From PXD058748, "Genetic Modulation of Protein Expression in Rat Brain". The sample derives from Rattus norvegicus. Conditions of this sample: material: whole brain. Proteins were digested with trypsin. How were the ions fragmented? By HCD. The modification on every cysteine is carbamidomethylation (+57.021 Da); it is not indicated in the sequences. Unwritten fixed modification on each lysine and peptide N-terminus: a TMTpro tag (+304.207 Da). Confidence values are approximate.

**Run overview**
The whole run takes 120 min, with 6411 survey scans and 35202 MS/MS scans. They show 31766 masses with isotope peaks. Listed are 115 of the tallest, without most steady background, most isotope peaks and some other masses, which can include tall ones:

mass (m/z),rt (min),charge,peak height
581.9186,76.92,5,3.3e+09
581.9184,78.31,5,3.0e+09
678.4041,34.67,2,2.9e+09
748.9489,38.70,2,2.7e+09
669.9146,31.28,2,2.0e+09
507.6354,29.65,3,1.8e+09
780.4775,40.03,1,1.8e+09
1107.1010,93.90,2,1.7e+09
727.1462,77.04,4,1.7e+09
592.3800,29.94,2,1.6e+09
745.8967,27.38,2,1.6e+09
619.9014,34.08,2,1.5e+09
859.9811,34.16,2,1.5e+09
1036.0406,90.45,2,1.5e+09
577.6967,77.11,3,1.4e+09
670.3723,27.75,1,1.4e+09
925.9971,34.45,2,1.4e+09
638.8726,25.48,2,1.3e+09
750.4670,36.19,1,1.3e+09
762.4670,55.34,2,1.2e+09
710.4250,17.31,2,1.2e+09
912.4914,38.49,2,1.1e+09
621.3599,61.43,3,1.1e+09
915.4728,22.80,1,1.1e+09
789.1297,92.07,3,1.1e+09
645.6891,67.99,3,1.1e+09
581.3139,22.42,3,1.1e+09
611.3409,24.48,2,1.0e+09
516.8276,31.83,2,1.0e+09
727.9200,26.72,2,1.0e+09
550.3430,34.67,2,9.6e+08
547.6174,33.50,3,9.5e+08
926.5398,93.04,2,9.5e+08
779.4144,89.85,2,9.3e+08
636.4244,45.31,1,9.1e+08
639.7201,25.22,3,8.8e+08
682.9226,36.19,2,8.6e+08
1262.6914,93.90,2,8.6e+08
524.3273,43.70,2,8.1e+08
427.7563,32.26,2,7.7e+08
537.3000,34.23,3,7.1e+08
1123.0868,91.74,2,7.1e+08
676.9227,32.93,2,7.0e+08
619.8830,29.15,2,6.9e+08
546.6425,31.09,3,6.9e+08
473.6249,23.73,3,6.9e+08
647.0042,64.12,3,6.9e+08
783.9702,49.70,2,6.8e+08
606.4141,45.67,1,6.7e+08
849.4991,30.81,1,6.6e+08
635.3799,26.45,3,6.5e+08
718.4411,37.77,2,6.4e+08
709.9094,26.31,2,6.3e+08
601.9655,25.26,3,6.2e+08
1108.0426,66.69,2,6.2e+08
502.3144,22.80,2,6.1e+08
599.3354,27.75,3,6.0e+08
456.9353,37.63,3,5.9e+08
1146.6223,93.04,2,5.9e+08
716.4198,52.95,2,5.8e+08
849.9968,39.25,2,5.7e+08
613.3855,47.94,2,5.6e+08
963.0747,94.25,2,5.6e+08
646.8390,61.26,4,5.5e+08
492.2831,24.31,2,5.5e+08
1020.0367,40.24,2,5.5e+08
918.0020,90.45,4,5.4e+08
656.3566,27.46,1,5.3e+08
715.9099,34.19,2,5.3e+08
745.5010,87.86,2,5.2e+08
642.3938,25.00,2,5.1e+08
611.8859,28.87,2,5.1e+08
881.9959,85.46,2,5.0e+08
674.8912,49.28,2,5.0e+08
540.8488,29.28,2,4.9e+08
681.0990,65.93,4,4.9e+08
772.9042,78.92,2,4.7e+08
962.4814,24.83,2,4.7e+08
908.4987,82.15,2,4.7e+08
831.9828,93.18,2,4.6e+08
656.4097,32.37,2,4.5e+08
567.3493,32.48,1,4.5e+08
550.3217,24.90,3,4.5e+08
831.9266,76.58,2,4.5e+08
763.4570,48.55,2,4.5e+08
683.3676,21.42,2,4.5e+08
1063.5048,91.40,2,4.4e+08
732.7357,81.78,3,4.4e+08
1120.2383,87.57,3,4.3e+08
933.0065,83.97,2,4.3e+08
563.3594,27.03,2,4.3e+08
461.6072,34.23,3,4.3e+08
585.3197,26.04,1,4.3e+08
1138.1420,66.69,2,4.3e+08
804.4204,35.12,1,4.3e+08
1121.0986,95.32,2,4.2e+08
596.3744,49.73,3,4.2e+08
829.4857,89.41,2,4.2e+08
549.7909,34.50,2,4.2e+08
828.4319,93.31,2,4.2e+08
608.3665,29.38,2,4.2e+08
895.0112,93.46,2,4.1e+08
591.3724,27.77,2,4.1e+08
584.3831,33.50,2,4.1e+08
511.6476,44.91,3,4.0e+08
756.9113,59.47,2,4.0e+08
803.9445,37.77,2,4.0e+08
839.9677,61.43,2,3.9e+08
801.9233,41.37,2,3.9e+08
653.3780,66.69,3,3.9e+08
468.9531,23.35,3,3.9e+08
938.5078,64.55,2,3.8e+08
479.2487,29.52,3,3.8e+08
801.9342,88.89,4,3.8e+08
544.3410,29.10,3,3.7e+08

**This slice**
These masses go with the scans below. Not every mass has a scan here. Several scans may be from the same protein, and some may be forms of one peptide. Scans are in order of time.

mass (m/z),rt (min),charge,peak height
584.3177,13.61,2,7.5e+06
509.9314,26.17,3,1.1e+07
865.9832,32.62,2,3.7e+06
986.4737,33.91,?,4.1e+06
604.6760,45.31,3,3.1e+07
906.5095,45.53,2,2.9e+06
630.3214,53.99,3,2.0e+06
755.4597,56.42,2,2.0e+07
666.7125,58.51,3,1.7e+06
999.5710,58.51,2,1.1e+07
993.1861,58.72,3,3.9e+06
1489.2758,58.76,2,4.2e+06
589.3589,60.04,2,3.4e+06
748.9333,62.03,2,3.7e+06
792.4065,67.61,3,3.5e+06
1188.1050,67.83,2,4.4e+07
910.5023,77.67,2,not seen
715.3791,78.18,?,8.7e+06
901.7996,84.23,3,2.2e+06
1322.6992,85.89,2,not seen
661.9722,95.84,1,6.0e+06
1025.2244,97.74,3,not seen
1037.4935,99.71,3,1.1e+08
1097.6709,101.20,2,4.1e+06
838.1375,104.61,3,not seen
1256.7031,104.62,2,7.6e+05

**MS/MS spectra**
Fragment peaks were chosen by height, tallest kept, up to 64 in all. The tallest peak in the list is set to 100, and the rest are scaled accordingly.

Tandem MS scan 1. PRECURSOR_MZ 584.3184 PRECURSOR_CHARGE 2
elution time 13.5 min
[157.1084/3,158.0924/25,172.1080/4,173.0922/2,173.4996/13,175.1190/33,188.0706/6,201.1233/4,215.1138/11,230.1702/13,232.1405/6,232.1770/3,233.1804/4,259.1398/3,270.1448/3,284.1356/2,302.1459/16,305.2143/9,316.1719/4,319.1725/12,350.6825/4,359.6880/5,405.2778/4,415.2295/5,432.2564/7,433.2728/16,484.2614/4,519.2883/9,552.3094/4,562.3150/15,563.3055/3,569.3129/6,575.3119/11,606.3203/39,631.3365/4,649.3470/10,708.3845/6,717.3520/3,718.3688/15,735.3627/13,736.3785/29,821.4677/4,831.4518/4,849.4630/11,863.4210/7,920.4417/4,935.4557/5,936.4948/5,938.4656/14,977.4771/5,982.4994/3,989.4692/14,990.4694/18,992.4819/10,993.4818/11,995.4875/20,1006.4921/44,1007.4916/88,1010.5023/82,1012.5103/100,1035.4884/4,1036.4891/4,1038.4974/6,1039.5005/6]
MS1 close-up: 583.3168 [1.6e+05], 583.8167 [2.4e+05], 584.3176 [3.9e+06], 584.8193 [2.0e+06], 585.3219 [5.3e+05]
Annotation: y1 = 175.1190 | y2 = 232.1405 | y3 = 319.1725 | y4 = 432.2564 | y5 = 519.2883 | y6 = 606.3203 | y7 = 735.3627 | b1 = 433.2728 | b2 = 562.3150 | b3 = 649.3470 | b4 = 736.3785 | b5 = 849.4630 | b6 = 936.4948 | y1-H2O = 157.1084 | y1-NH3 = 158.0924 | y2-NH3 = 215.1138 | y3-NH3 = 302.1459 | y4-NH3 = 415.2295 | y7-H2O = 717.3520 | b3-H2O = 631.3365 | b4-H2O = 718.3688 | b5-H2O = 831.4518 | a1 = 405.2778 | a4 = 708.3845 | a5 = 821.4677 | parent-H2O++ = 575.3119 | whole tag = 305.2143
Leading candidate: QESSLSGR
P(correct): 0.99
From: Caskin-1 (Caskin1, Q8VHK2)

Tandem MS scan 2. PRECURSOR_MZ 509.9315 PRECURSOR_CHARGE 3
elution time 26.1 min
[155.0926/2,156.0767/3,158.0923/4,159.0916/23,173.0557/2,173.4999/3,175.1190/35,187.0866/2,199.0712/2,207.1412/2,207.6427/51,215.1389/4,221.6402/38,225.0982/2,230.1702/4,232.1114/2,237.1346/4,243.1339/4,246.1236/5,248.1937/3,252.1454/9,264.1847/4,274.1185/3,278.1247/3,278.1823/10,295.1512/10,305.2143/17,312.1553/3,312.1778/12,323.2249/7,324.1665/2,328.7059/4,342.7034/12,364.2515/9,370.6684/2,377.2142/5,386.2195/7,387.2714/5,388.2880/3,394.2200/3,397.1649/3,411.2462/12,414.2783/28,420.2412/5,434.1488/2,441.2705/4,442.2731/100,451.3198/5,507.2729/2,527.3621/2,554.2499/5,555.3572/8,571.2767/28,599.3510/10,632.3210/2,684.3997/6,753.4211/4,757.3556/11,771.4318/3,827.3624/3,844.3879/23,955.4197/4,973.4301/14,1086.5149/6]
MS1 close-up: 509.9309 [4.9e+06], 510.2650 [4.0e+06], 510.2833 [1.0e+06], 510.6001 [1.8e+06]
Annotation: y1 = 175.1190 | y2 = 312.1778 | y3 = 411.2462 | y4 = 571.2767 | y5 = 757.3556 | y6 = 844.3879 | y7 = 973.4301 | y8 = 1086.5149 | b1 = 442.2731 | b1++ = 221.6402 | b2 = 555.3572 | b2++ = 278.1823 | b3 = 684.3997 | b3++ = 342.7034 | b4 = 771.4318 | b4++ = 386.2195 | y1-NH3 = 158.0923 | y2-NH3 = 295.1512 | y3-NH3 = 394.2200 | y4-NH3 = 554.2499 | y5-NH3++ = 370.6684 | y6-NH3 = 827.3624 | y7-H2O = 955.4197 | b4-H2O = 753.4211 | b4-H2O++ = 377.2142 | a1 = 414.2783 | a2 = 527.3621 | internal-LE-CO = 215.1389 | internal-VH = 237.1346 | internal-LE = 243.1339 | internal-SW-CO = 246.1236 | internal-SW = 274.1185 | internal-CVH = 397.1649 | internal-SWC = 434.1488 | W immonium = 159.0916 | whole tag = 305.2143
Leading candidate: HLESWCVHR
P(correct): 0.99
From: NADH dehydrogenase [ubiquinone] 1 beta subcomplex subunit 9 (Ndufb9, B5DER0)

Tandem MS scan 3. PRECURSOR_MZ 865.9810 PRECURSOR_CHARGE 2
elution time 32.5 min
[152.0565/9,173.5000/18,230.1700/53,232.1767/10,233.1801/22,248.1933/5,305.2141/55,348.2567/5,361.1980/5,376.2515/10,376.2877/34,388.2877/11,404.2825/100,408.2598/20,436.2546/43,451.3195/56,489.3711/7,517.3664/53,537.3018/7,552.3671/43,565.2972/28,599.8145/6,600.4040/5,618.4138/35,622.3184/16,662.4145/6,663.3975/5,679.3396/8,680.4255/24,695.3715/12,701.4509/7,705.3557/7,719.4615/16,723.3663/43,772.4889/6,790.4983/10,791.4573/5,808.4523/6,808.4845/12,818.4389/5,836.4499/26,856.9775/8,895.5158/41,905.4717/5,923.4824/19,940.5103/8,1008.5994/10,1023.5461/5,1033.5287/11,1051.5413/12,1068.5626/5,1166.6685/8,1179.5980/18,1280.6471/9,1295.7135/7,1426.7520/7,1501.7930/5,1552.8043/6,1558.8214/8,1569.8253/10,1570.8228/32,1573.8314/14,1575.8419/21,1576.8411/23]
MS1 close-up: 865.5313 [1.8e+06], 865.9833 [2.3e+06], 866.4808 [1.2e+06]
Annotation: y1 = 451.3195 | y2 = 552.3671 | y3 = 680.4255 | y4 = 808.4845 | y5 = 895.5158 | y6 = 1008.5994 | y8 = 1166.6685 | y9 = 1295.7135 | b1 = 436.2546 | b2 = 565.2972 | b3 = 622.3184 | b4 = 723.3663 | b5 = 836.4499 | b6 = 923.4824 | b7 = 1051.5413 | b8 = 1179.5980 | b9 = 1280.6471 | y3-H2O = 662.4145 | y3-NH3 = 663.3975 | y4-NH3 = 791.4573 | b4-H2O = 705.3557 | b5-H2O = 818.4389 | b6-H2O = 905.4717 | b7-H2O = 1033.5287 | a1 = 408.2598 | a2 = 537.3018 | a4 = 695.3715 | a5 = 808.4523 | a7 = 1023.5461 | parent-H2O++ = 856.9775 | whole tag = 305.2141
Leading candidate: MEGTISQQTK
P(correct): 0.99
From: Citron rho-interacting kinase (Cit, E9PSL7)

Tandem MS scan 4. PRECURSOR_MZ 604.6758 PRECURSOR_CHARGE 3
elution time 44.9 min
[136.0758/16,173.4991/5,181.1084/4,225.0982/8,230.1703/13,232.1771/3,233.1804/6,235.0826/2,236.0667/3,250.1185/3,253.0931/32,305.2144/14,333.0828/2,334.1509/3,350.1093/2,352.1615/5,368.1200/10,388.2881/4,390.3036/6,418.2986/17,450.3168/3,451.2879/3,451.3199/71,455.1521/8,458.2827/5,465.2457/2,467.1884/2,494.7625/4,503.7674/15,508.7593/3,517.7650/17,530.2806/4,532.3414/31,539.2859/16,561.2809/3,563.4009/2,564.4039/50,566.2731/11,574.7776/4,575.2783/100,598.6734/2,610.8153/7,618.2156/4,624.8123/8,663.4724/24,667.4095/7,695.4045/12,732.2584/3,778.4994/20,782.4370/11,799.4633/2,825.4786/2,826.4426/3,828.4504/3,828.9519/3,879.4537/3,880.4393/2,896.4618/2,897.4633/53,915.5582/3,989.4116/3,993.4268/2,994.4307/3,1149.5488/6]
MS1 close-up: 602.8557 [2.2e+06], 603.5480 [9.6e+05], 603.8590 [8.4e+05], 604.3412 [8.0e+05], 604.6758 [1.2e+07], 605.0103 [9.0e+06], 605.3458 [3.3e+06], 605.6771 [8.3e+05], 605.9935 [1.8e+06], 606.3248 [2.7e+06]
Annotation: y1 = 451.3199 | y2 = 564.4039 | y3 = 663.4724 | y4 = 778.4994 | y5 = 915.5582 | y5++ = 458.2827 | b1 = 418.2986 | b2 = 532.3414 | b3 = 695.4045 | b4 = 782.4370 | b5 = 897.4633 | b6++ = 517.7650 | b7 = 1149.5488 | b7++ = 575.2783 | b8++ = 624.8123 | b5-H2O = 879.4537 | b5-NH3 = 880.4393 | b6-H2O++ = 508.7593 | b7-H2O++ = 566.2731 | a1 = 390.3036 | a3 = 667.4095 | parent-H2O+++ = 598.6734 | internal-DH-CO = 225.0982 | internal-DH = 253.0931 | internal-HDV = 352.1615 | internal-DHD = 368.1200 | internal-SDHD = 455.1521 | internal-HDVI = 465.2457 | internal-DHDV = 467.1884 | Y immonium = 136.0758 | whole tag = 305.2144
Leading candidate: LNYSDHDVIK
P(correct): 0.99
From: AP-2 complex subunit mu (Ap2m1, P84092)

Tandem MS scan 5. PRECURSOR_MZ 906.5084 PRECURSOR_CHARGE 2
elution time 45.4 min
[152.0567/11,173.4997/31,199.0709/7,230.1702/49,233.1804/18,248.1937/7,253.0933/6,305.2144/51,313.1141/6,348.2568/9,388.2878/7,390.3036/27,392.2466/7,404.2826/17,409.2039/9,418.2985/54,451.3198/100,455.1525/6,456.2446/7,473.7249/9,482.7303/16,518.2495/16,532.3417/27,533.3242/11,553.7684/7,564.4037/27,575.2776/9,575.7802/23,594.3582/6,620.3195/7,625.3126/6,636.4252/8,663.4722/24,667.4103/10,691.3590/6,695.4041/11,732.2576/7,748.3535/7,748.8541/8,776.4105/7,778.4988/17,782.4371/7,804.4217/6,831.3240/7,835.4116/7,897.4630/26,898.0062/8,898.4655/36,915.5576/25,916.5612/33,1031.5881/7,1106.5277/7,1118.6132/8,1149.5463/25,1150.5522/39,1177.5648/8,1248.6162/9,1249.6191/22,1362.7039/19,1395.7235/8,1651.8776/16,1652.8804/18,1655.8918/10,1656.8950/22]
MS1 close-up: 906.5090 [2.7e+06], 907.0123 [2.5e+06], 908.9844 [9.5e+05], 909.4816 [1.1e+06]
The same neutral mass as scan 4, at another charge and at about the same time. The peaks in common include that scan's b5, b7, b7++, y1, y2, y3, y4 and y5.
Annotation: y1 = 451.3198 | y2 = 564.4037 | y3 = 663.4722 | y4 = 778.4988 | y5 = 915.5576 | b1 = 418.2985 | b2 = 532.3417 | b3 = 695.4041 | b4 = 782.4371 | b5 = 897.4630 | b7 = 1149.5463 | b7++ = 575.2776 | b8 = 1248.6162 | a1 = 390.3036 | a3 = 667.4103 | internal-SDHD = 455.1525 | whole tag = 305.2144
Leading candidate: LNYSDHDVIK
P(correct): 0.99
From: AP-2 complex subunit mu (Ap2m1, P84092)

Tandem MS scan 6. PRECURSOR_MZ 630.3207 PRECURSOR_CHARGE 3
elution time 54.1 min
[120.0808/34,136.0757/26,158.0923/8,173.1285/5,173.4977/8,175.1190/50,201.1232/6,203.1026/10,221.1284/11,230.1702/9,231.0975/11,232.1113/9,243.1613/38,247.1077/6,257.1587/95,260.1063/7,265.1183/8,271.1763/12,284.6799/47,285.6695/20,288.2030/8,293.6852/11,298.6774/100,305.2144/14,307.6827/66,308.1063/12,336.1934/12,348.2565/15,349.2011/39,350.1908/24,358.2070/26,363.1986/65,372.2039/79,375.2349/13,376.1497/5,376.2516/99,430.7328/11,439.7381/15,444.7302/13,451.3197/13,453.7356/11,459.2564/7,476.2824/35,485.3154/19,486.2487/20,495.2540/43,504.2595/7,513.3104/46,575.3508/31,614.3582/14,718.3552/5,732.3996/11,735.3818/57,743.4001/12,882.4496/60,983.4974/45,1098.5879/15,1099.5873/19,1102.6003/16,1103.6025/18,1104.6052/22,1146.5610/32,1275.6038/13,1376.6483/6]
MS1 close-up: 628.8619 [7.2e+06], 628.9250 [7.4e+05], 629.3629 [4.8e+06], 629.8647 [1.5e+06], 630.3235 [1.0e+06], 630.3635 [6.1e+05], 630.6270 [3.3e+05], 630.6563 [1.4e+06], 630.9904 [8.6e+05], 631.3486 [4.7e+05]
Annotation: y1 = 175.1190 | y2 = 288.2030 | y3 = 375.2349 | y4 = 476.2824 | y5 = 575.3508 | y6 = 735.3818 | y7 = 882.4496 | y8 = 983.4974 | y9 = 1146.5610 | y10 = 1275.6038 | y11 = 1376.6483 | b1 = 376.2516 | b2 = 513.3104 | b2++ = 257.1587 | b3 = 614.3582 | b3++ = 307.6827 | b4 = 743.4001 | b4++ = 372.2039 | b5++ = 453.7356 | b6++ = 504.2595 | y1-NH3 = 158.0923 | y2-NH3 = 271.1763 | y3-NH3 = 358.2070 | y4-NH3 = 459.2564 | y6-NH3 = 718.3552 | b3-H2O++ = 298.6774 | b4-H2O++ = 363.1986 | b5-H2O++ = 444.7302 | b6-H2O++ = 495.2540 | a1 = 348.2565 | a2 = 485.3154 | internal-VT-CO = 173.1285 | internal-VT = 201.1232 | internal-TE-CO = 203.1026 | internal-TE = 231.0975 | internal-CV-CO = 232.1113 | internal-YT-H2O = 247.1077 | internal-CV = 260.1063 | internal-YT = 265.1183 | internal-FC = 308.1063 | F immonium = 120.0808 | Y immonium = 136.0757 | whole tag = 305.2144
Leading candidate: AHTEYTFCVTSLR
P(correct): 0.99
From: RCG59981 (Elfn2, A6HSL8)

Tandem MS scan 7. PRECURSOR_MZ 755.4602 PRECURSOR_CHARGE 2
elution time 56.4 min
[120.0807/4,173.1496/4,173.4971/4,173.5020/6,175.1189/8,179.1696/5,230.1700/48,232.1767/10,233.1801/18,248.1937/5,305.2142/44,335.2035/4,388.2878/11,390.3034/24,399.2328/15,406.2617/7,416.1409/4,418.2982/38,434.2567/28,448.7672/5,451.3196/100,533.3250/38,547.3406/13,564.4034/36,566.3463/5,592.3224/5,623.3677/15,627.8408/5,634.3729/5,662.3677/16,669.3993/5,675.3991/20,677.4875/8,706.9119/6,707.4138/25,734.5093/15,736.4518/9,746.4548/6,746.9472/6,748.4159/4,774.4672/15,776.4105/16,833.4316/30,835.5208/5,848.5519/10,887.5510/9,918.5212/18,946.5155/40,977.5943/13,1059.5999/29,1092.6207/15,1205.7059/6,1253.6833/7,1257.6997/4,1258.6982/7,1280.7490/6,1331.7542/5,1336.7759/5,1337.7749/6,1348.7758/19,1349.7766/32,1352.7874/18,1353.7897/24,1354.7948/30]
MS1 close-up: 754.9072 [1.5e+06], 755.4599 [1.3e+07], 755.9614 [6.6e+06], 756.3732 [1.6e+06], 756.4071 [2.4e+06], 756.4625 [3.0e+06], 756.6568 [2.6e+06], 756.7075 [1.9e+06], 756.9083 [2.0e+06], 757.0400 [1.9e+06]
Annotation: y1 = 451.3196 | y2 = 564.4034 | y3 = 677.4875 | y4 = 734.5093 | y5 = 848.5519 | y6 = 977.5943 | y7 = 1092.6207 | b1 = 418.2982 | b2 = 533.3250 | b3 = 662.3677 | b4 = 776.4105 | b5 = 833.4316 | b6 = 946.5155 | b7 = 1059.5999 | a1 = 390.3034 | a3 = 634.3729 | a4 = 748.4159 | a6 = 918.5212 | parent-H2O++ = 746.4548 | parent-NH3++ = 746.9472 | internal-DENG = 416.1409 | whole tag = 305.2142
Leading candidate: IDENGLIK
P(correct): 0.99
From: Syntaxin binding protein 3 (Stxbp3, Q99PV2)

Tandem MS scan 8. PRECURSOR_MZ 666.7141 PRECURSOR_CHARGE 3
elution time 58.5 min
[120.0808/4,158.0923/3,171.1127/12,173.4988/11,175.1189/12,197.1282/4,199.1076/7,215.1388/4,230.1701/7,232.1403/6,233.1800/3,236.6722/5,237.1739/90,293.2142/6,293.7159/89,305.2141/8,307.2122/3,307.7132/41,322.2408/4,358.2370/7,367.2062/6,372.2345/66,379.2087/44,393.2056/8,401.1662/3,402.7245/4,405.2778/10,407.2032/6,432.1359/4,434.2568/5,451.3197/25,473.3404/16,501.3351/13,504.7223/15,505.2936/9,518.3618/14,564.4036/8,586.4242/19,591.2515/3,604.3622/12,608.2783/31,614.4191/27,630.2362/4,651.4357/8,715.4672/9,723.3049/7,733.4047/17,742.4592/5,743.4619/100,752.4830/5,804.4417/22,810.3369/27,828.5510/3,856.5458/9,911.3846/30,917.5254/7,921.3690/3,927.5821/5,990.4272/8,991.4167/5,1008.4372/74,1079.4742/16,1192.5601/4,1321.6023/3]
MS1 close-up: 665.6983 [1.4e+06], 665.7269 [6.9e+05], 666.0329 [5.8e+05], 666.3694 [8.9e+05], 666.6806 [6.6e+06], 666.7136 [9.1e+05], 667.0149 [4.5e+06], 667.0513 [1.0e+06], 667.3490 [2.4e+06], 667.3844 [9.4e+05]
Annotation: y1 = 451.3197 | y2 = 564.4036 | y3 = 651.4357 | y4 = 752.4830 | b1 = 434.2568 | b2 = 505.2936 | b3 = 604.3622 | b4 = 733.4047 | b5 = 804.4417 | b6 = 917.5254 | whole tag = 305.2141
Leading candidate: EAVEAIQNSTSIK
P(correct): 0.90
From: Cullin-4B (Cul4b, A6JMK5)

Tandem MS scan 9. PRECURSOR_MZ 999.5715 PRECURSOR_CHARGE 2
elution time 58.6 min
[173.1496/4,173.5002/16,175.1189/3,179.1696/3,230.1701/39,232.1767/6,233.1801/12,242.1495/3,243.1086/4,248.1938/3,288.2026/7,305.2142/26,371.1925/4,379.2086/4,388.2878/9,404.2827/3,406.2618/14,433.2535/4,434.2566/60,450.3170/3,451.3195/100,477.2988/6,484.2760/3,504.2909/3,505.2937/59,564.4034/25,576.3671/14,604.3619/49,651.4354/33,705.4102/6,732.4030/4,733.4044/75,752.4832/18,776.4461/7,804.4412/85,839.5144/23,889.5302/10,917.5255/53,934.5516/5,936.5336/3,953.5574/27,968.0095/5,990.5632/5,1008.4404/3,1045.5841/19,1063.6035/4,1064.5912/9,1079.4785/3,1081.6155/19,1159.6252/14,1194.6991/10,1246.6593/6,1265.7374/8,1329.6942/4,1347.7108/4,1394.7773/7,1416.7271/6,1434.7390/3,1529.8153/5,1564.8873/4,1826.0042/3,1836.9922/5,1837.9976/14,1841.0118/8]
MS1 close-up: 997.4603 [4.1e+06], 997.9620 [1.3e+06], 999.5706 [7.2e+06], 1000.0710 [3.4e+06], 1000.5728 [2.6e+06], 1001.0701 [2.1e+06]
Same neutral mass as scan 8, in a different charge state and at about the same time. Shared peaks include that scan's b3, b4, b5, b6, y1, y2, y3 and y4.
Annotation: y1 = 451.3195 | y2 = 564.4034 | y3 = 651.4354 | y4 = 752.4832 | y5 = 839.5144 | y6 = 953.5574 | y7 = 1081.6155 | y8 = 1194.6991 | y9 = 1265.7374 | y10 = 1394.7773 | y12 = 1564.8873 | b1 = 434.2566 | b2 = 505.2937 | b3 = 604.3619 | b4 = 733.4044 | b5 = 804.4412 | b6 = 917.5255 | b7 = 1045.5841 | b8 = 1159.6252 | b9 = 1246.6593 | b10 = 1347.7108 | b11 = 1434.7390 | y6-NH3 = 936.5336 | y7-H2O = 1063.6035 | y7-NH3 = 1064.5912 | b10-H2O = 1329.6942 | b11-H2O = 1416.7271 | b12-H2O = 1529.8153 | a1 = 406.2618 | a2 = 477.2988 | a3 = 576.3671 | a4 = 705.4102 | a5 = 776.4461 | a6 = 889.5302 | parent-H2O++ = 990.5632 | internal-IQ = 242.1495 | internal-QN = 243.1086 | internal-AVEA = 371.1925 | whole tag = 305.2142
Leading candidate: EAVEAIQNSTSIK
P(correct): 0.99
From: Cullin-4B (Cul4b, A6JMK5)

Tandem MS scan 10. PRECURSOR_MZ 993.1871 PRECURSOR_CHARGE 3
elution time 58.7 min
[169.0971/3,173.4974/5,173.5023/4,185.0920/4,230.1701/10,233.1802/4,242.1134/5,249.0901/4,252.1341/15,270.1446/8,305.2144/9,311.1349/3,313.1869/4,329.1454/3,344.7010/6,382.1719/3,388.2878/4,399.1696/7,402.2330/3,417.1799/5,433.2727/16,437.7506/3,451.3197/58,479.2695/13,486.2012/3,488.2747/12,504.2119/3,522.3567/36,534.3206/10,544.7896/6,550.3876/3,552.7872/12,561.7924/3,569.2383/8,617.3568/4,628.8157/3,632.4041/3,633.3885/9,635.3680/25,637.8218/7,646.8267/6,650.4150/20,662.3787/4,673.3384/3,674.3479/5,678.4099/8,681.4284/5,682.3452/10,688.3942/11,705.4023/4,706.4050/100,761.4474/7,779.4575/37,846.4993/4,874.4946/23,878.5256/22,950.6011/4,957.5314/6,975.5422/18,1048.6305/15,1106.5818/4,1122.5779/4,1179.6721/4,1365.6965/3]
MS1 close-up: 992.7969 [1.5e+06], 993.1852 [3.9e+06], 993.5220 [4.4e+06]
Annotation: y1 = 451.3197 | y2 = 522.3567 | y3 = 650.4150 | y4 = 779.4575 | y5 = 878.5256 | y7 = 1048.6305 | y8 = 1179.6721 | b1 = 433.2727 | b2 = 534.3206 | b3 = 635.3680 | b4 = 706.4050 | b6 = 874.4946 | b7 = 975.5422 | b8 = 1122.5779 | y3-H2O = 632.4041 | y3-NH3 = 633.3885 | y4-H2O = 761.4474 | b3-H2O = 617.3568 | b4-H2O = 688.3942 | b7-H2O = 957.5314 | a4 = 678.4099 | a6 = 846.4993 | internal-AP = 169.0971 | internal-TM[Oxidation] = 249.0901 | internal-TAP-H2O = 252.1341 | internal-TAP = 270.1446 | internal-EQA-H2O = 311.1349 | internal-EQA = 329.1454 | internal-PATM[Oxidation] = 417.1799 | internal-PATM[Oxidation]S = 504.2119 | whole tag = 305.2144
Leading candidate: QTTAPATM[Oxidation]STAASGTTMGLVEQAK
P(correct): 0.95
From: Calcium/calmodulin-dependent protein kinase type II subunit beta (Camk2b, P08413)

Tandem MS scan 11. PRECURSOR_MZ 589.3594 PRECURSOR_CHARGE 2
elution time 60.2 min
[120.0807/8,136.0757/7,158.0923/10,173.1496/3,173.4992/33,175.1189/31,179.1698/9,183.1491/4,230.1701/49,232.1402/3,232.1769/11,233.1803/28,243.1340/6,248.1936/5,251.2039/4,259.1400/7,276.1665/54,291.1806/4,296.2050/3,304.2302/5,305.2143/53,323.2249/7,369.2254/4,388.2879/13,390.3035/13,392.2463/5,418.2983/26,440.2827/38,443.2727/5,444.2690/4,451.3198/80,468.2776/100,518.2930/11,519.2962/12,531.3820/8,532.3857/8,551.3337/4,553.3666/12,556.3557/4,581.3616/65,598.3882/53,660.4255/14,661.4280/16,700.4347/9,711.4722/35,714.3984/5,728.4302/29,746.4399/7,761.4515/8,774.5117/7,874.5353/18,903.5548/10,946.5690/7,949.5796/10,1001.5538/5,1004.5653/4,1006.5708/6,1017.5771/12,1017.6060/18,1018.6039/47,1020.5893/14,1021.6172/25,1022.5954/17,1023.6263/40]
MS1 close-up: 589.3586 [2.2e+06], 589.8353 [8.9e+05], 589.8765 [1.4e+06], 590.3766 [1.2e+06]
Annotation: y1 = 175.1189 | y2 = 276.1665 | y4 = 518.2930 | b1 = 418.2983 | b2 = 531.3820 | b3 = 660.4255 | y1-NH3 = 158.0923 | y2-NH3 = 259.1400 | a1 = 390.3035 | whole tag = 305.2143
Leading candidate: LLELETR
P(correct): 0.90
From: Citron rho-interacting kinase (Cit, E9PSL7)

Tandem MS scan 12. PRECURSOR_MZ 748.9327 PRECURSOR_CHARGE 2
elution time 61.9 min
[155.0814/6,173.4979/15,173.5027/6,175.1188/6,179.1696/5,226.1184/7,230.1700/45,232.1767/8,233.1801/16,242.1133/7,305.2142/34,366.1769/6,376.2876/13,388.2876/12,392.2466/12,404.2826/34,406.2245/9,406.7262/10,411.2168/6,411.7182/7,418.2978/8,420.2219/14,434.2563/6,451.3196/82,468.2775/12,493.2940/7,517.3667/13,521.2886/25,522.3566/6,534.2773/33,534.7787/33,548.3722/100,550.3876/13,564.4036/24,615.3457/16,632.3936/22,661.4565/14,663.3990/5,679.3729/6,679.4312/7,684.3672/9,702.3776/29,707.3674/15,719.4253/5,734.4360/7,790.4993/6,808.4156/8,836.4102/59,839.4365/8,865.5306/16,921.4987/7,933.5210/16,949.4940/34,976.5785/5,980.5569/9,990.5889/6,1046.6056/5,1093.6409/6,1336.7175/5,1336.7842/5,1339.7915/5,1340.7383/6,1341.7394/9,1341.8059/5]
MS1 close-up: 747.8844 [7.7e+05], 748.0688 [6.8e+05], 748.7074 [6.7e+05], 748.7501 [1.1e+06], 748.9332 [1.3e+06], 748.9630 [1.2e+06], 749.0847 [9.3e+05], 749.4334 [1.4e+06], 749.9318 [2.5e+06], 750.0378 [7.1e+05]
Annotation: y1 = 451.3196 | y2 = 548.3722 | y3 = 661.4565 | y4 = 790.4993 | y5 = 976.5785 | b1 = 392.2466 | b2 = 521.2886 | b3 = 707.3674 | b4 = 836.4102 | b5 = 949.4940 | a2 = 493.2940 | a3 = 679.3729 | a4 = 808.4156 | a5 = 921.4987 | whole tag = 305.2142
Leading candidate: SEWELPK
P(correct): 0.99
From: Rho GTPase-activating protein 12 (Arhgap12, A0A8I6AN18)

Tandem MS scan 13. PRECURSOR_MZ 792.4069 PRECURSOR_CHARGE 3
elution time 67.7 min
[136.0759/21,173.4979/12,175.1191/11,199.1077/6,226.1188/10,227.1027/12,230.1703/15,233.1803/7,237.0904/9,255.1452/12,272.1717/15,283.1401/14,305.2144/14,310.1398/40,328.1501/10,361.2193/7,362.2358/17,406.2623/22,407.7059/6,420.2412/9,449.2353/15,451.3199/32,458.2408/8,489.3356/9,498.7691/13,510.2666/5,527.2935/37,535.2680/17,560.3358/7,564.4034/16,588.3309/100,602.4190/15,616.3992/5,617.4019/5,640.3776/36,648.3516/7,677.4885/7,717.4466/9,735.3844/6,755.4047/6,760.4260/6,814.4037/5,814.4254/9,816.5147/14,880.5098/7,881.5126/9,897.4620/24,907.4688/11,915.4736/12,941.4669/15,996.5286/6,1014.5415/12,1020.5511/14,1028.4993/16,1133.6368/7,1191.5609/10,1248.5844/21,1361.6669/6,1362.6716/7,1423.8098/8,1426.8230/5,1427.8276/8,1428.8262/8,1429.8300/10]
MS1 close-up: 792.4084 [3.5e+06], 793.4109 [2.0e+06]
Annotation: y1 = 175.1191 | y2 = 272.1717 | y5 = 527.2935 | y6 = 640.3776 | y7 = 755.4047 | y9 = 941.4669 | y10 = 1028.4993 | y11 = 1191.5609 | y12 = 1248.5844 | y13 = 1361.6669 | b1 = 362.2358 | b3 = 588.3309 | b5 = 814.4254 | b6 = 915.4736 | b7 = 1014.5415 | y2-NH3 = 255.1452 | y5-NH3 = 510.2666 | b6-H2O = 897.4620 | b7-H2O = 996.5286 | a3 = 560.3358 | internal-PE-CO = 199.1077 | internal-PE = 227.1027 | internal-PET-H2O = 310.1398 | internal-PET = 328.1501 | Y immonium = 136.0759 | whole tag = 305.2144 | y13 iso1 = 1362.6716
Leading candidate: GPEPETVIGYSGEDLPSAPR
P(correct): 0.99
From: Neurofascin (Nfasc, P97685)

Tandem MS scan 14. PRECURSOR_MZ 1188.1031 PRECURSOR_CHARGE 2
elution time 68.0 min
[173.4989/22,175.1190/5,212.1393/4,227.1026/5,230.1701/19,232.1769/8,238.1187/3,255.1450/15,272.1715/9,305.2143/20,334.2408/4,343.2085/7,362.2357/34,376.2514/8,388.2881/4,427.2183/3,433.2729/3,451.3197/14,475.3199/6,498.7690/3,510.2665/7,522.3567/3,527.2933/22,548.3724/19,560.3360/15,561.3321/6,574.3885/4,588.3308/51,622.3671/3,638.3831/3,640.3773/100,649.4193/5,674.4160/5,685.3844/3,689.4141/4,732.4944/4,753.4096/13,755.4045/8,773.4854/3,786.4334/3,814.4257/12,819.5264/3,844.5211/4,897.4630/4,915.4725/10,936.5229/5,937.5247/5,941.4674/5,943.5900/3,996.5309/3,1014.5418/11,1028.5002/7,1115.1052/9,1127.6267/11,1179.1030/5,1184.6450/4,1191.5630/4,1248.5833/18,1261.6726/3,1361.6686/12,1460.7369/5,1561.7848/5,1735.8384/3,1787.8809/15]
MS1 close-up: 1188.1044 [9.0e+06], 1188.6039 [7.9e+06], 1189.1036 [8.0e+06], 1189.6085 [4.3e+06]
Same neutral mass as scan 13, in a different charge state and at about the same time. Shared peaks include scan 13's y5, y6, y7, y9, y10, y11, y12 and y13.
Annotation: y1 = 175.1190 | y2 = 272.1715 | y3 = 343.2085 | y5 = 527.2933 | y6 = 640.3773 | y7 = 755.4045 | y9 = 941.4674 | y10 = 1028.5002 | y11 = 1191.5630 | y12 = 1248.5833 | y13 = 1361.6686 | y14 = 1460.7369 | y15 = 1561.7848 | y17 = 1787.8809 | b1 = 362.2357 | b3 = 588.3308 | b4 = 685.3844 | b5 = 814.4257 | b6 = 915.4725 | b7 = 1014.5418 | b8 = 1127.6267 | b9 = 1184.6450 | b14 = 1735.8384 | y2-NH3 = 255.1450 | y5-NH3 = 510.2665 | y6-H2O = 622.3671 | b6-H2O = 897.4630 | b7-H2O = 996.5309 | a1 = 334.2408 | a3 = 560.3360 | a5 = 786.4334 | parent-H2O++ = 1179.1030 | internal-PE = 227.1026 | internal-PETV = 427.2183 | whole tag = 305.2143
Leading candidate: GPEPETVIGYSGEDLPSAPR
P(correct): 0.99
From: Neurofascin (Nfasc, P97685)

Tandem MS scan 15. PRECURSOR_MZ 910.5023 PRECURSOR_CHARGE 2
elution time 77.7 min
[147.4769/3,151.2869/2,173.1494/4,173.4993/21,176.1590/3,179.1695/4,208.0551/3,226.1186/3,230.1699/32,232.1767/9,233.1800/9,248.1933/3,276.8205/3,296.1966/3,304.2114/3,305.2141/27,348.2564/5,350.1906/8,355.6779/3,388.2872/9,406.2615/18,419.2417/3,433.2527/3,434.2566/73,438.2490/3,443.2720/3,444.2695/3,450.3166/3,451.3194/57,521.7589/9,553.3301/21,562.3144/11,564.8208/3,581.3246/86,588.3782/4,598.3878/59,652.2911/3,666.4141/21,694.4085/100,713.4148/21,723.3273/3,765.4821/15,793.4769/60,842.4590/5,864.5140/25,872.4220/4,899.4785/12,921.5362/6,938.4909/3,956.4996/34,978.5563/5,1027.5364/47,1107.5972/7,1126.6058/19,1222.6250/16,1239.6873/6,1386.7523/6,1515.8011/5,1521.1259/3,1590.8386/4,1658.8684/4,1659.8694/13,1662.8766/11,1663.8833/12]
Annotation: y1 = 451.3194 | y2 = 598.3878 | y3 = 713.4148 | y4 = 842.4590 | y5 = 899.4785 | y6 = 956.4996 | y7 = 1027.5364 | y8 = 1126.6058 | y9 = 1239.6873 | y10 = 1386.7523 | b1 = 434.2566 | b2 = 581.3246 | b3 = 694.4085 | b4 = 793.4769 | b5 = 864.5140 | b6 = 921.5362 | b7 = 978.5563 | b8 = 1107.5972 | b9 = 1222.6250 | y6-H2O = 938.4909 | a1 = 406.2615 | a2 = 553.3301 | a3 = 666.4141 | a4 = 765.4821 | whole tag = 305.2141
Leading candidate: EFLVAGGEDFK
P(correct): 0.90
From: Serine-threonine kinase receptor-associated protein (Strap, Q5XIG8)

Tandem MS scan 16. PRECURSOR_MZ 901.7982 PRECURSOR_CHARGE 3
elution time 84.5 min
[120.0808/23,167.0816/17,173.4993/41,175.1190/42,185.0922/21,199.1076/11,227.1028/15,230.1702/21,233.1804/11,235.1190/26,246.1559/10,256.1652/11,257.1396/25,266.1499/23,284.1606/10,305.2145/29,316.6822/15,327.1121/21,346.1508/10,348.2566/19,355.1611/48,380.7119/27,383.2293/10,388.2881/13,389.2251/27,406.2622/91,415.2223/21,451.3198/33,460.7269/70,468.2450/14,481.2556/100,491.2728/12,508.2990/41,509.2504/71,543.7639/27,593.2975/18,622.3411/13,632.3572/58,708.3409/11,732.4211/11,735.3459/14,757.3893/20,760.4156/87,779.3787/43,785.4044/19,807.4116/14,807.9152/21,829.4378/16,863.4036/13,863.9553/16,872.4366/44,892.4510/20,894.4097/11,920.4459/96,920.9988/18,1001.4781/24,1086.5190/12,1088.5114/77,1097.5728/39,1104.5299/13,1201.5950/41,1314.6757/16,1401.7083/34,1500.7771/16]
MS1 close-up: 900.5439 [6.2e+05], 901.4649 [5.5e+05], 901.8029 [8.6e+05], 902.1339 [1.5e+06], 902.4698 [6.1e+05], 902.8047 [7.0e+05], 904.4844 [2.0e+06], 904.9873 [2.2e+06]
Annotation: y1 = 175.1190 | y4 = 508.2990 | y5 = 622.3411 | y6 = 785.4044 | y7 = 872.4366 | y8 = 1001.4781 | y9 = 1088.5114 | y10 = 1201.5950 | y11 = 1314.6757 | y12 = 1401.7083 | y13 = 1500.7771 | b1 = 406.2622 | b3 = 632.3572 | b4 = 760.4156 | b5 = 920.4459 | b7 = 1104.5299 | y4-NH3 = 491.2728 | b7-H2O = 1086.5190 | a4 = 732.4211 | a5 = 892.4510 | internal-PSV-H2O = 266.1499 | internal-PSV = 284.1606 | internal-PEQ = 355.1611 | internal-PSVV = 383.2293 | whole tag = 305.2145
Leading candidate: TPEQCPSVVSLLSESYNPHVR
P(correct): 0.99
From: 26S proteasome non-ATPase regulatory subunit 1 (Psmd1, O88761)

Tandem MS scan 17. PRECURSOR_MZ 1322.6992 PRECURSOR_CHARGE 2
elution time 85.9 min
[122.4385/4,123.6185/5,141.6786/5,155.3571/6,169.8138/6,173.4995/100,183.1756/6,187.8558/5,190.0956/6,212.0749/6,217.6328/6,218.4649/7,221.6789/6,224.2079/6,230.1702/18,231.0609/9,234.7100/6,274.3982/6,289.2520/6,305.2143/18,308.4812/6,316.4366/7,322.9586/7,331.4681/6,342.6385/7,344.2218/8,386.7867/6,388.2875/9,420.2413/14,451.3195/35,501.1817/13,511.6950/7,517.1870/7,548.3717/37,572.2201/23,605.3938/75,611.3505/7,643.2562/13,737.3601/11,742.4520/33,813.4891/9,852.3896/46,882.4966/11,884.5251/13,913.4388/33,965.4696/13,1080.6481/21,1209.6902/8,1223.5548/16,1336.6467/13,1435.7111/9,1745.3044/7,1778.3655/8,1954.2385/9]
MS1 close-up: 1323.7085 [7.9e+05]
Annotation: y1 = 451.3195 | y2 = 548.3717 | y3 = 605.3938 | y4 = 742.4520 | y5 = 813.4891 | y6 = 884.5251 | y8 = 1080.6481 | y9 = 1209.6902 | b1 = 420.2413 | b4 = 737.3601 | b5 = 852.3896 | b6 = 965.4696 | b8 = 1223.5548 | b9 = 1336.6467 | b10 = 1435.7111 | whole tag = 305.2143
Leading candidate: DTSEDIEELVEPVAAHGPK
P(correct): 0.99
From: 26S proteasome non-ATPase regulatory subunit 1 (Psmd1, O88761)

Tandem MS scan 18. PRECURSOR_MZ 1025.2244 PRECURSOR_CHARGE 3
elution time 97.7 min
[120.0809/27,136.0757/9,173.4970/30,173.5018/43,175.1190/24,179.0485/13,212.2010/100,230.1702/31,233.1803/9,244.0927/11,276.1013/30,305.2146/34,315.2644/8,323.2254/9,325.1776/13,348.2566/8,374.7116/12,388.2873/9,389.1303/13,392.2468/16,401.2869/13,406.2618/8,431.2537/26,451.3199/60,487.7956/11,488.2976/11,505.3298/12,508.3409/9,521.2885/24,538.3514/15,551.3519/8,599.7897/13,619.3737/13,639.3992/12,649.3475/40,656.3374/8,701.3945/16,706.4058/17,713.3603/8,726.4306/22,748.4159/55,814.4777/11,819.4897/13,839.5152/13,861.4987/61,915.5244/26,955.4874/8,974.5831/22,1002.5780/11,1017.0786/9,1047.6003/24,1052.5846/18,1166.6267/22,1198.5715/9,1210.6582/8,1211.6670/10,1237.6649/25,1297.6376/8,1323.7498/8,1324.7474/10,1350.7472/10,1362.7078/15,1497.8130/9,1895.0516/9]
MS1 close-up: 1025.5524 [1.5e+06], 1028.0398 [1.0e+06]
Annotation: y1 = 175.1190 | y3 = 401.2869 | y6 = 701.3945 | y7 = 814.4777 | y8 = 915.5244 | y9 = 1052.5846 | y10 = 1166.6267 | y11 = 1237.6649 | y12 = 1350.7472 | y13 = 1497.8130 | b1 = 406.2618 | b2 = 521.2885 | b3 = 649.3475 | b4 = 748.4159 | b5 = 861.4987 | b6 = 974.5831 | b10 = 1362.7078 | internal-SDGE = 389.1303 | F immonium = 120.0809 | whole tag = 305.2146
Leading candidate: TDQVLLSDGEITFLANHTLNGEILR
P(correct): 0.99
From: Guanine nucleotide exchange factor C9orf72 homolog (C9orf72, Q66HC3)

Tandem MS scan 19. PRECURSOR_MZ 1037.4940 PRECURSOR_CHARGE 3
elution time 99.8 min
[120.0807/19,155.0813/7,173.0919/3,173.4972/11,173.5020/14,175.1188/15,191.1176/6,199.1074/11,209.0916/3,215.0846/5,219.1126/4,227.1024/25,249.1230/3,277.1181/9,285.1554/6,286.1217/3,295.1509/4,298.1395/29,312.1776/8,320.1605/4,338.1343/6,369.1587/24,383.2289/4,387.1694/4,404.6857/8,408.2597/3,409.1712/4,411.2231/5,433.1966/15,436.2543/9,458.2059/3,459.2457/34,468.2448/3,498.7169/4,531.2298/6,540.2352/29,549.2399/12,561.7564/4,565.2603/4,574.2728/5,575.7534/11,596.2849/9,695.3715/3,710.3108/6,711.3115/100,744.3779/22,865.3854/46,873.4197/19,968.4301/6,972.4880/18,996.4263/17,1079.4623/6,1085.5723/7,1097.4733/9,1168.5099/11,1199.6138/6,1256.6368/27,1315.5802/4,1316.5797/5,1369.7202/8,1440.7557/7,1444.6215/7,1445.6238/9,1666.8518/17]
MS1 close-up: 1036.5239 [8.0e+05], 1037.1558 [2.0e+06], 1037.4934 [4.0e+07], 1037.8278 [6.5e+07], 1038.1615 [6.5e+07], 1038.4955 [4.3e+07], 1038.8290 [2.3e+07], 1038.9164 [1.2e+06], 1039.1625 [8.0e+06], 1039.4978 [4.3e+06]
Annotation: y1 = 175.1188 | y2 = 312.1776 | y3 = 459.2457 | y4 = 574.2728 | y6 = 744.3779 | y7 = 873.4197 | y8 = 972.4880 | y9 = 1085.5723 | y10 = 1199.6138 | y11 = 1256.6368 | y12 = 1369.7202 | y13 = 1440.7557 | y15 = 1666.8518 | b1 = 436.2543 | b2 = 596.2849 | b3 = 711.3115 | b5 = 865.3854 | b6 = 996.4263 | b7 = 1097.4733 | b8 = 1168.5099 | b9 = 1315.5802 | b10 = 1444.6215 | y2-NH3 = 295.1509 | b7-H2O = 1079.4623 | a1 = 408.2597 | a6 = 968.4301 | internal-PG = 155.0813 | internal-TA = 173.0919 | internal-AF-CO = 191.1176 | internal-EP-CO = 199.1074 | internal-EP-H2O = 209.0916 | internal-AF = 219.1126 | internal-EP = 227.1024 | internal-FE-CO = 249.1230 | internal-FE = 277.1181 | internal-LGN = 285.1554 | internal-PGM = 286.1217 | internal-PEA = 298.1395 | internal-TAF = 320.1605 | internal-PGMT = 387.1694 | internal-PEAL = 411.2231 | internal-PGMTA = 458.2059 | internal-PEALG = 468.2448 | F immonium = 120.0807 | b9 iso1 = 1316.5797 | b10 iso1 = 1445.6238
Leading candidate: MCDPGMTAFEPEALGNLVEGLDFHR
P(correct): 0.99
From: Calcium/calmodulin-dependent protein kinase type II subunit alpha (Camk2a, P11275)

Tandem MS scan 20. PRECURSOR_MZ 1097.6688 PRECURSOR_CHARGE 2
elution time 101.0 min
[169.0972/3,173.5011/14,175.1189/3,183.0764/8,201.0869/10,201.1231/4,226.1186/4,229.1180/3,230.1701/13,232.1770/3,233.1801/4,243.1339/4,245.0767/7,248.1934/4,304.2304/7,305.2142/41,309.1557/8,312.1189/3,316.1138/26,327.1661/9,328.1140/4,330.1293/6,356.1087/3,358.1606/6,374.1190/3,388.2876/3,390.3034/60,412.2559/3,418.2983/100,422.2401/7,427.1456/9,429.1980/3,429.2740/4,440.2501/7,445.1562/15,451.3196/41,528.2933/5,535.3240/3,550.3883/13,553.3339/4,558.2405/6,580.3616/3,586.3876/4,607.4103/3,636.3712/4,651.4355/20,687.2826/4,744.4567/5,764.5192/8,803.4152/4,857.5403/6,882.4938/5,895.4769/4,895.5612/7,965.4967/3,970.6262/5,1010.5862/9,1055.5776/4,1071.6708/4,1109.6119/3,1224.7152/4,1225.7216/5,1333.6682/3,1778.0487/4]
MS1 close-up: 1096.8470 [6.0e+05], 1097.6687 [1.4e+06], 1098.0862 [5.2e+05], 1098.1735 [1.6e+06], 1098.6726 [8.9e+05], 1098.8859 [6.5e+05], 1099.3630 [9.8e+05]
Annotation: y1 = 451.3196 | y2 = 550.3883 | y3 = 651.4355 | y4 = 764.5192 | y5 = 895.5612 | y6 = 1010.5862 | y8 = 1224.7152 | b1 = 418.2983 | b3 = 586.3876 | b5 = 744.4567 | b6 = 857.5403 | b7 = 970.6262 | b8 = 1071.6708 | y7-H2O++ = 553.3339 | a1 = 390.3034 | internal-PA = 169.0972 | internal-TV = 201.1231 | internal-PAG = 226.1186 | internal-LD = 229.1180 | internal-PAGT = 327.1661 | internal-PAGTI = 440.2501 | whole tag = 305.2142 | y8 iso1 = 1225.7216
Leading candidate: IPAGTILTLDMLTVK
P(correct): 0.99
From: N-acetylneuraminate-9-phosphate synthase (Nans, A0A8I6GKW3)

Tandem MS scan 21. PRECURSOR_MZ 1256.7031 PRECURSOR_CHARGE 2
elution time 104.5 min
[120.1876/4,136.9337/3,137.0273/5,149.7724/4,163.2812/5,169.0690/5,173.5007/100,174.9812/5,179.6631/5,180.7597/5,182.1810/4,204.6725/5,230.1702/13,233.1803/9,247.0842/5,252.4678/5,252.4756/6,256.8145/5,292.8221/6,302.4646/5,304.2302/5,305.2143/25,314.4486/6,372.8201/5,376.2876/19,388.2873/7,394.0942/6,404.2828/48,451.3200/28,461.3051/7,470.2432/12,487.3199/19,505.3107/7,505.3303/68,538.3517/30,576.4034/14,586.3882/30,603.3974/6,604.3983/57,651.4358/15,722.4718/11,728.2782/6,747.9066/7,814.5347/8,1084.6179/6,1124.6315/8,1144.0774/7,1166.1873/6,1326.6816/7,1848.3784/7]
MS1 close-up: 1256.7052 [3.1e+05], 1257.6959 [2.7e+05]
Annotation: y1 = 451.3200 | y2 = 538.3517 | y3 = 651.4358 | y4 = 722.4718 | y7 = 1124.6315 | y9 = 1326.6816 | b1 = 404.2828 | b2 = 505.3303 | b3 = 604.3983 | b5 = 814.5347 | b2-H2O = 487.3199 | b3-H2O = 586.3882 | a1 = 376.2876 | a3 = 576.4034 | internal-PLMGA = 470.2432 | whole tag = 305.2143
Leading candidate: VTVPLMGAISDLCEALSK
P(correct): 0.99
From: Ubiquitin carboxyl-terminal hydrolase 4 (Usp4, B2GUZ1)

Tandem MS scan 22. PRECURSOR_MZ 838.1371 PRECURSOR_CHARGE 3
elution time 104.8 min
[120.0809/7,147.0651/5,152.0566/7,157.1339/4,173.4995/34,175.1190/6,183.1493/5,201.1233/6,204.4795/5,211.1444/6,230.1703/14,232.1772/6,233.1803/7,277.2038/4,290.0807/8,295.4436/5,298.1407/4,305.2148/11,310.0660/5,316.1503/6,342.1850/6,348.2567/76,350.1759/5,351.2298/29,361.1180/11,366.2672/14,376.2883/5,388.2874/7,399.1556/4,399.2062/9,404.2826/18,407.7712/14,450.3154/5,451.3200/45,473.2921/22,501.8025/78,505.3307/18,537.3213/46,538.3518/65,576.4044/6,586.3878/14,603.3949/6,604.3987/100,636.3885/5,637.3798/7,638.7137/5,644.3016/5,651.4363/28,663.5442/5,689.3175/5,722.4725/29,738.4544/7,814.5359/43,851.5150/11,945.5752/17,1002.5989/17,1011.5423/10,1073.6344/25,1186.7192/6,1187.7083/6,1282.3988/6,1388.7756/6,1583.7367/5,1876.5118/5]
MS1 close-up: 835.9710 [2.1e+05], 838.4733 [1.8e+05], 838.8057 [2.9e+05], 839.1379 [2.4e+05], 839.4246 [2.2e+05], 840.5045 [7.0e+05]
Same neutral mass as scan 21, at another charge and at about the same time. Shared peaks include that scan's b1, b2, b3, b5, y1, y2, y3 and y4.
Annotation: y1 = 451.3200 | y2 = 538.3518 | y3 = 651.4363 | y4 = 722.4725 | y5 = 851.5150 | y6 = 1011.5423 | b1 = 404.2826 | b2 = 505.3307 | b3 = 604.3987 | b5 = 814.5359 | b6 = 945.5752 | b7 = 1002.5989 | b8 = 1073.6344 | b9 = 1186.7192 | b11 = 1388.7756 | b3-H2O = 586.3878 | a1 = 376.2883 | a3 = 576.4044 | internal-PL-CO = 183.1493 | internal-TV = 201.1233 | internal-PL = 211.1444 | internal-CE = 290.0807 | internal-ISD-H2O = 298.1407 | internal-ISD = 316.1503 | internal-PLM = 342.1850 | internal-CEA = 361.1180 | internal-PLMG = 399.2062 | whole tag = 305.2148
Leading candidate: VTVPLMGAISDLCEALSK
P(correct): 0.99
From: Ubiquitin carboxyl-terminal hydrolase 4 (Usp4, B2GUZ1)

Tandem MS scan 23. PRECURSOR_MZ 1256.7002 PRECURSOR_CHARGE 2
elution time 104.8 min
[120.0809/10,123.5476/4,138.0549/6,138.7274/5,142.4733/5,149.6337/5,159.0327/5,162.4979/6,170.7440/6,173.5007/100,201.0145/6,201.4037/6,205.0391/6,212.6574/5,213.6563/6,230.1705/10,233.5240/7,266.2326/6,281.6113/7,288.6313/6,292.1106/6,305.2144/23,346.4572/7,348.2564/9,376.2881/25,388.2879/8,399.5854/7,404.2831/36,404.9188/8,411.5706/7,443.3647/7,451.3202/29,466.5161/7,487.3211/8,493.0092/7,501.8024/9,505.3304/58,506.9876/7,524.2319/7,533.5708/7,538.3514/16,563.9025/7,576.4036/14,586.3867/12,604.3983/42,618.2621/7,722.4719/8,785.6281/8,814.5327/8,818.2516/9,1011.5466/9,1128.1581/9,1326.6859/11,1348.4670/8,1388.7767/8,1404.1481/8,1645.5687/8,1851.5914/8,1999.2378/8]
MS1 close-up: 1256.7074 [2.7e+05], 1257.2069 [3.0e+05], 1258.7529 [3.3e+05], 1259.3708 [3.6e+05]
Same neutral mass as scan 22, at another charge and at about the same time. The peaks in common include that scan's b2, b3, b5, b11, y1, y2, y4 and y6.
Annotation: y1 = 451.3202 | y2 = 538.3514 | y4 = 722.4719 | y6 = 1011.5466 | y9 = 1326.6859 | b1 = 404.2831 | b2 = 505.3304 | b3 = 604.3983 | b5 = 814.5327 | b11 = 1388.7767 | b2-H2O = 487.3211 | b3-H2O = 586.3867 | a1 = 376.2881 | a3 = 576.4036 | whole tag = 305.2144
Leading candidate: VTVPLMGAISDLCEALSK
P(correct): 0.99
From: Ubiquitin carboxyl-terminal hydrolase 4 (Usp4, B2GUZ1)

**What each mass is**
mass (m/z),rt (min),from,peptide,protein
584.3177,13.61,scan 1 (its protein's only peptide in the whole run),QESSLSGR,Caskin1 (rests on one peptide)
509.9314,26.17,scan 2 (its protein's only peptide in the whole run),HLESWCVHR,Ndufb9 (rests on one peptide)
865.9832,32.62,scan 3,MEGTISQQTK,Cit
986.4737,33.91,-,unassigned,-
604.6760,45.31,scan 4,LNYSDHDVIK,Ap2m1
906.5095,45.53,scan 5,LNYSDHDVIK,Ap2m1
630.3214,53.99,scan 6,AHTEYTFCVTSLR,Elfn2
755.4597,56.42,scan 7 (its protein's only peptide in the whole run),IDENGLIK,Stxbp3 (rests on one peptide)
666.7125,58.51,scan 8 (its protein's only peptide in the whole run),EAVEAIQNSTSIK,Cul4b (rests on one peptide)
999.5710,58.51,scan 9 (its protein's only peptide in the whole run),EAVEAIQNSTSIK,Cul4b (rests on one peptide)
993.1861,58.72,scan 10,QTTAPATM[Oxidation]STAASGTTMGLVEQAK,Camk2b
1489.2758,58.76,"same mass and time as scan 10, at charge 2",QTTAPATM[Oxidation]STAASGTTMGLVEQAK,Camk2b
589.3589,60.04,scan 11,LLELETR,Cit
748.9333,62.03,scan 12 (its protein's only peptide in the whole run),SEWELPK,Arhgap12 (rests on one peptide)
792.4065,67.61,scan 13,GPEPETVIGYSGEDLPSAPR,Nfasc
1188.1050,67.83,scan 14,GPEPETVIGYSGEDLPSAPR,Nfasc
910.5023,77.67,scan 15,EFLVAGGEDFK,Strap
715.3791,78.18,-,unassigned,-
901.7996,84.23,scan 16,TPEQCPSVVSLLSESYNPHVR,Psmd1
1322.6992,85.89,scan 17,DTSEDIEELVEPVAAHGPK,Psmd1
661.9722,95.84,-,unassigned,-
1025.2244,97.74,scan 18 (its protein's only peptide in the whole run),TDQVLLSDGEITFLANHTLNGEILR,C9orf72 (rests on one peptide)
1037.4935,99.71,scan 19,MCDPGMTAFEPEALGNLVEGLDFHR,Camk2a
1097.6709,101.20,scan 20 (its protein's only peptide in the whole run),IPAGTILTLDMLTVK,Nans (rests on one peptide)
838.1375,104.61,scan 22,VTVPLMGAISDLCEALSK,Usp4
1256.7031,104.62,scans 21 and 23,VTVPLMGAISDLCEALSK,Usp4

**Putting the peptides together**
- Scans 3 and 11: 2 peptides of Citron rho-interacting kinase (Cit, E9PSL7). These scans cover residues 892-898 and 1253-1262 of its 2055 residues.
- Scans 16 and 17: 2 peptides of 26S proteasome non-ATPase regulatory subunit 1 (Psmd1, O88761). These scans cover residues 629-649 and 916-934 of its 953 residues.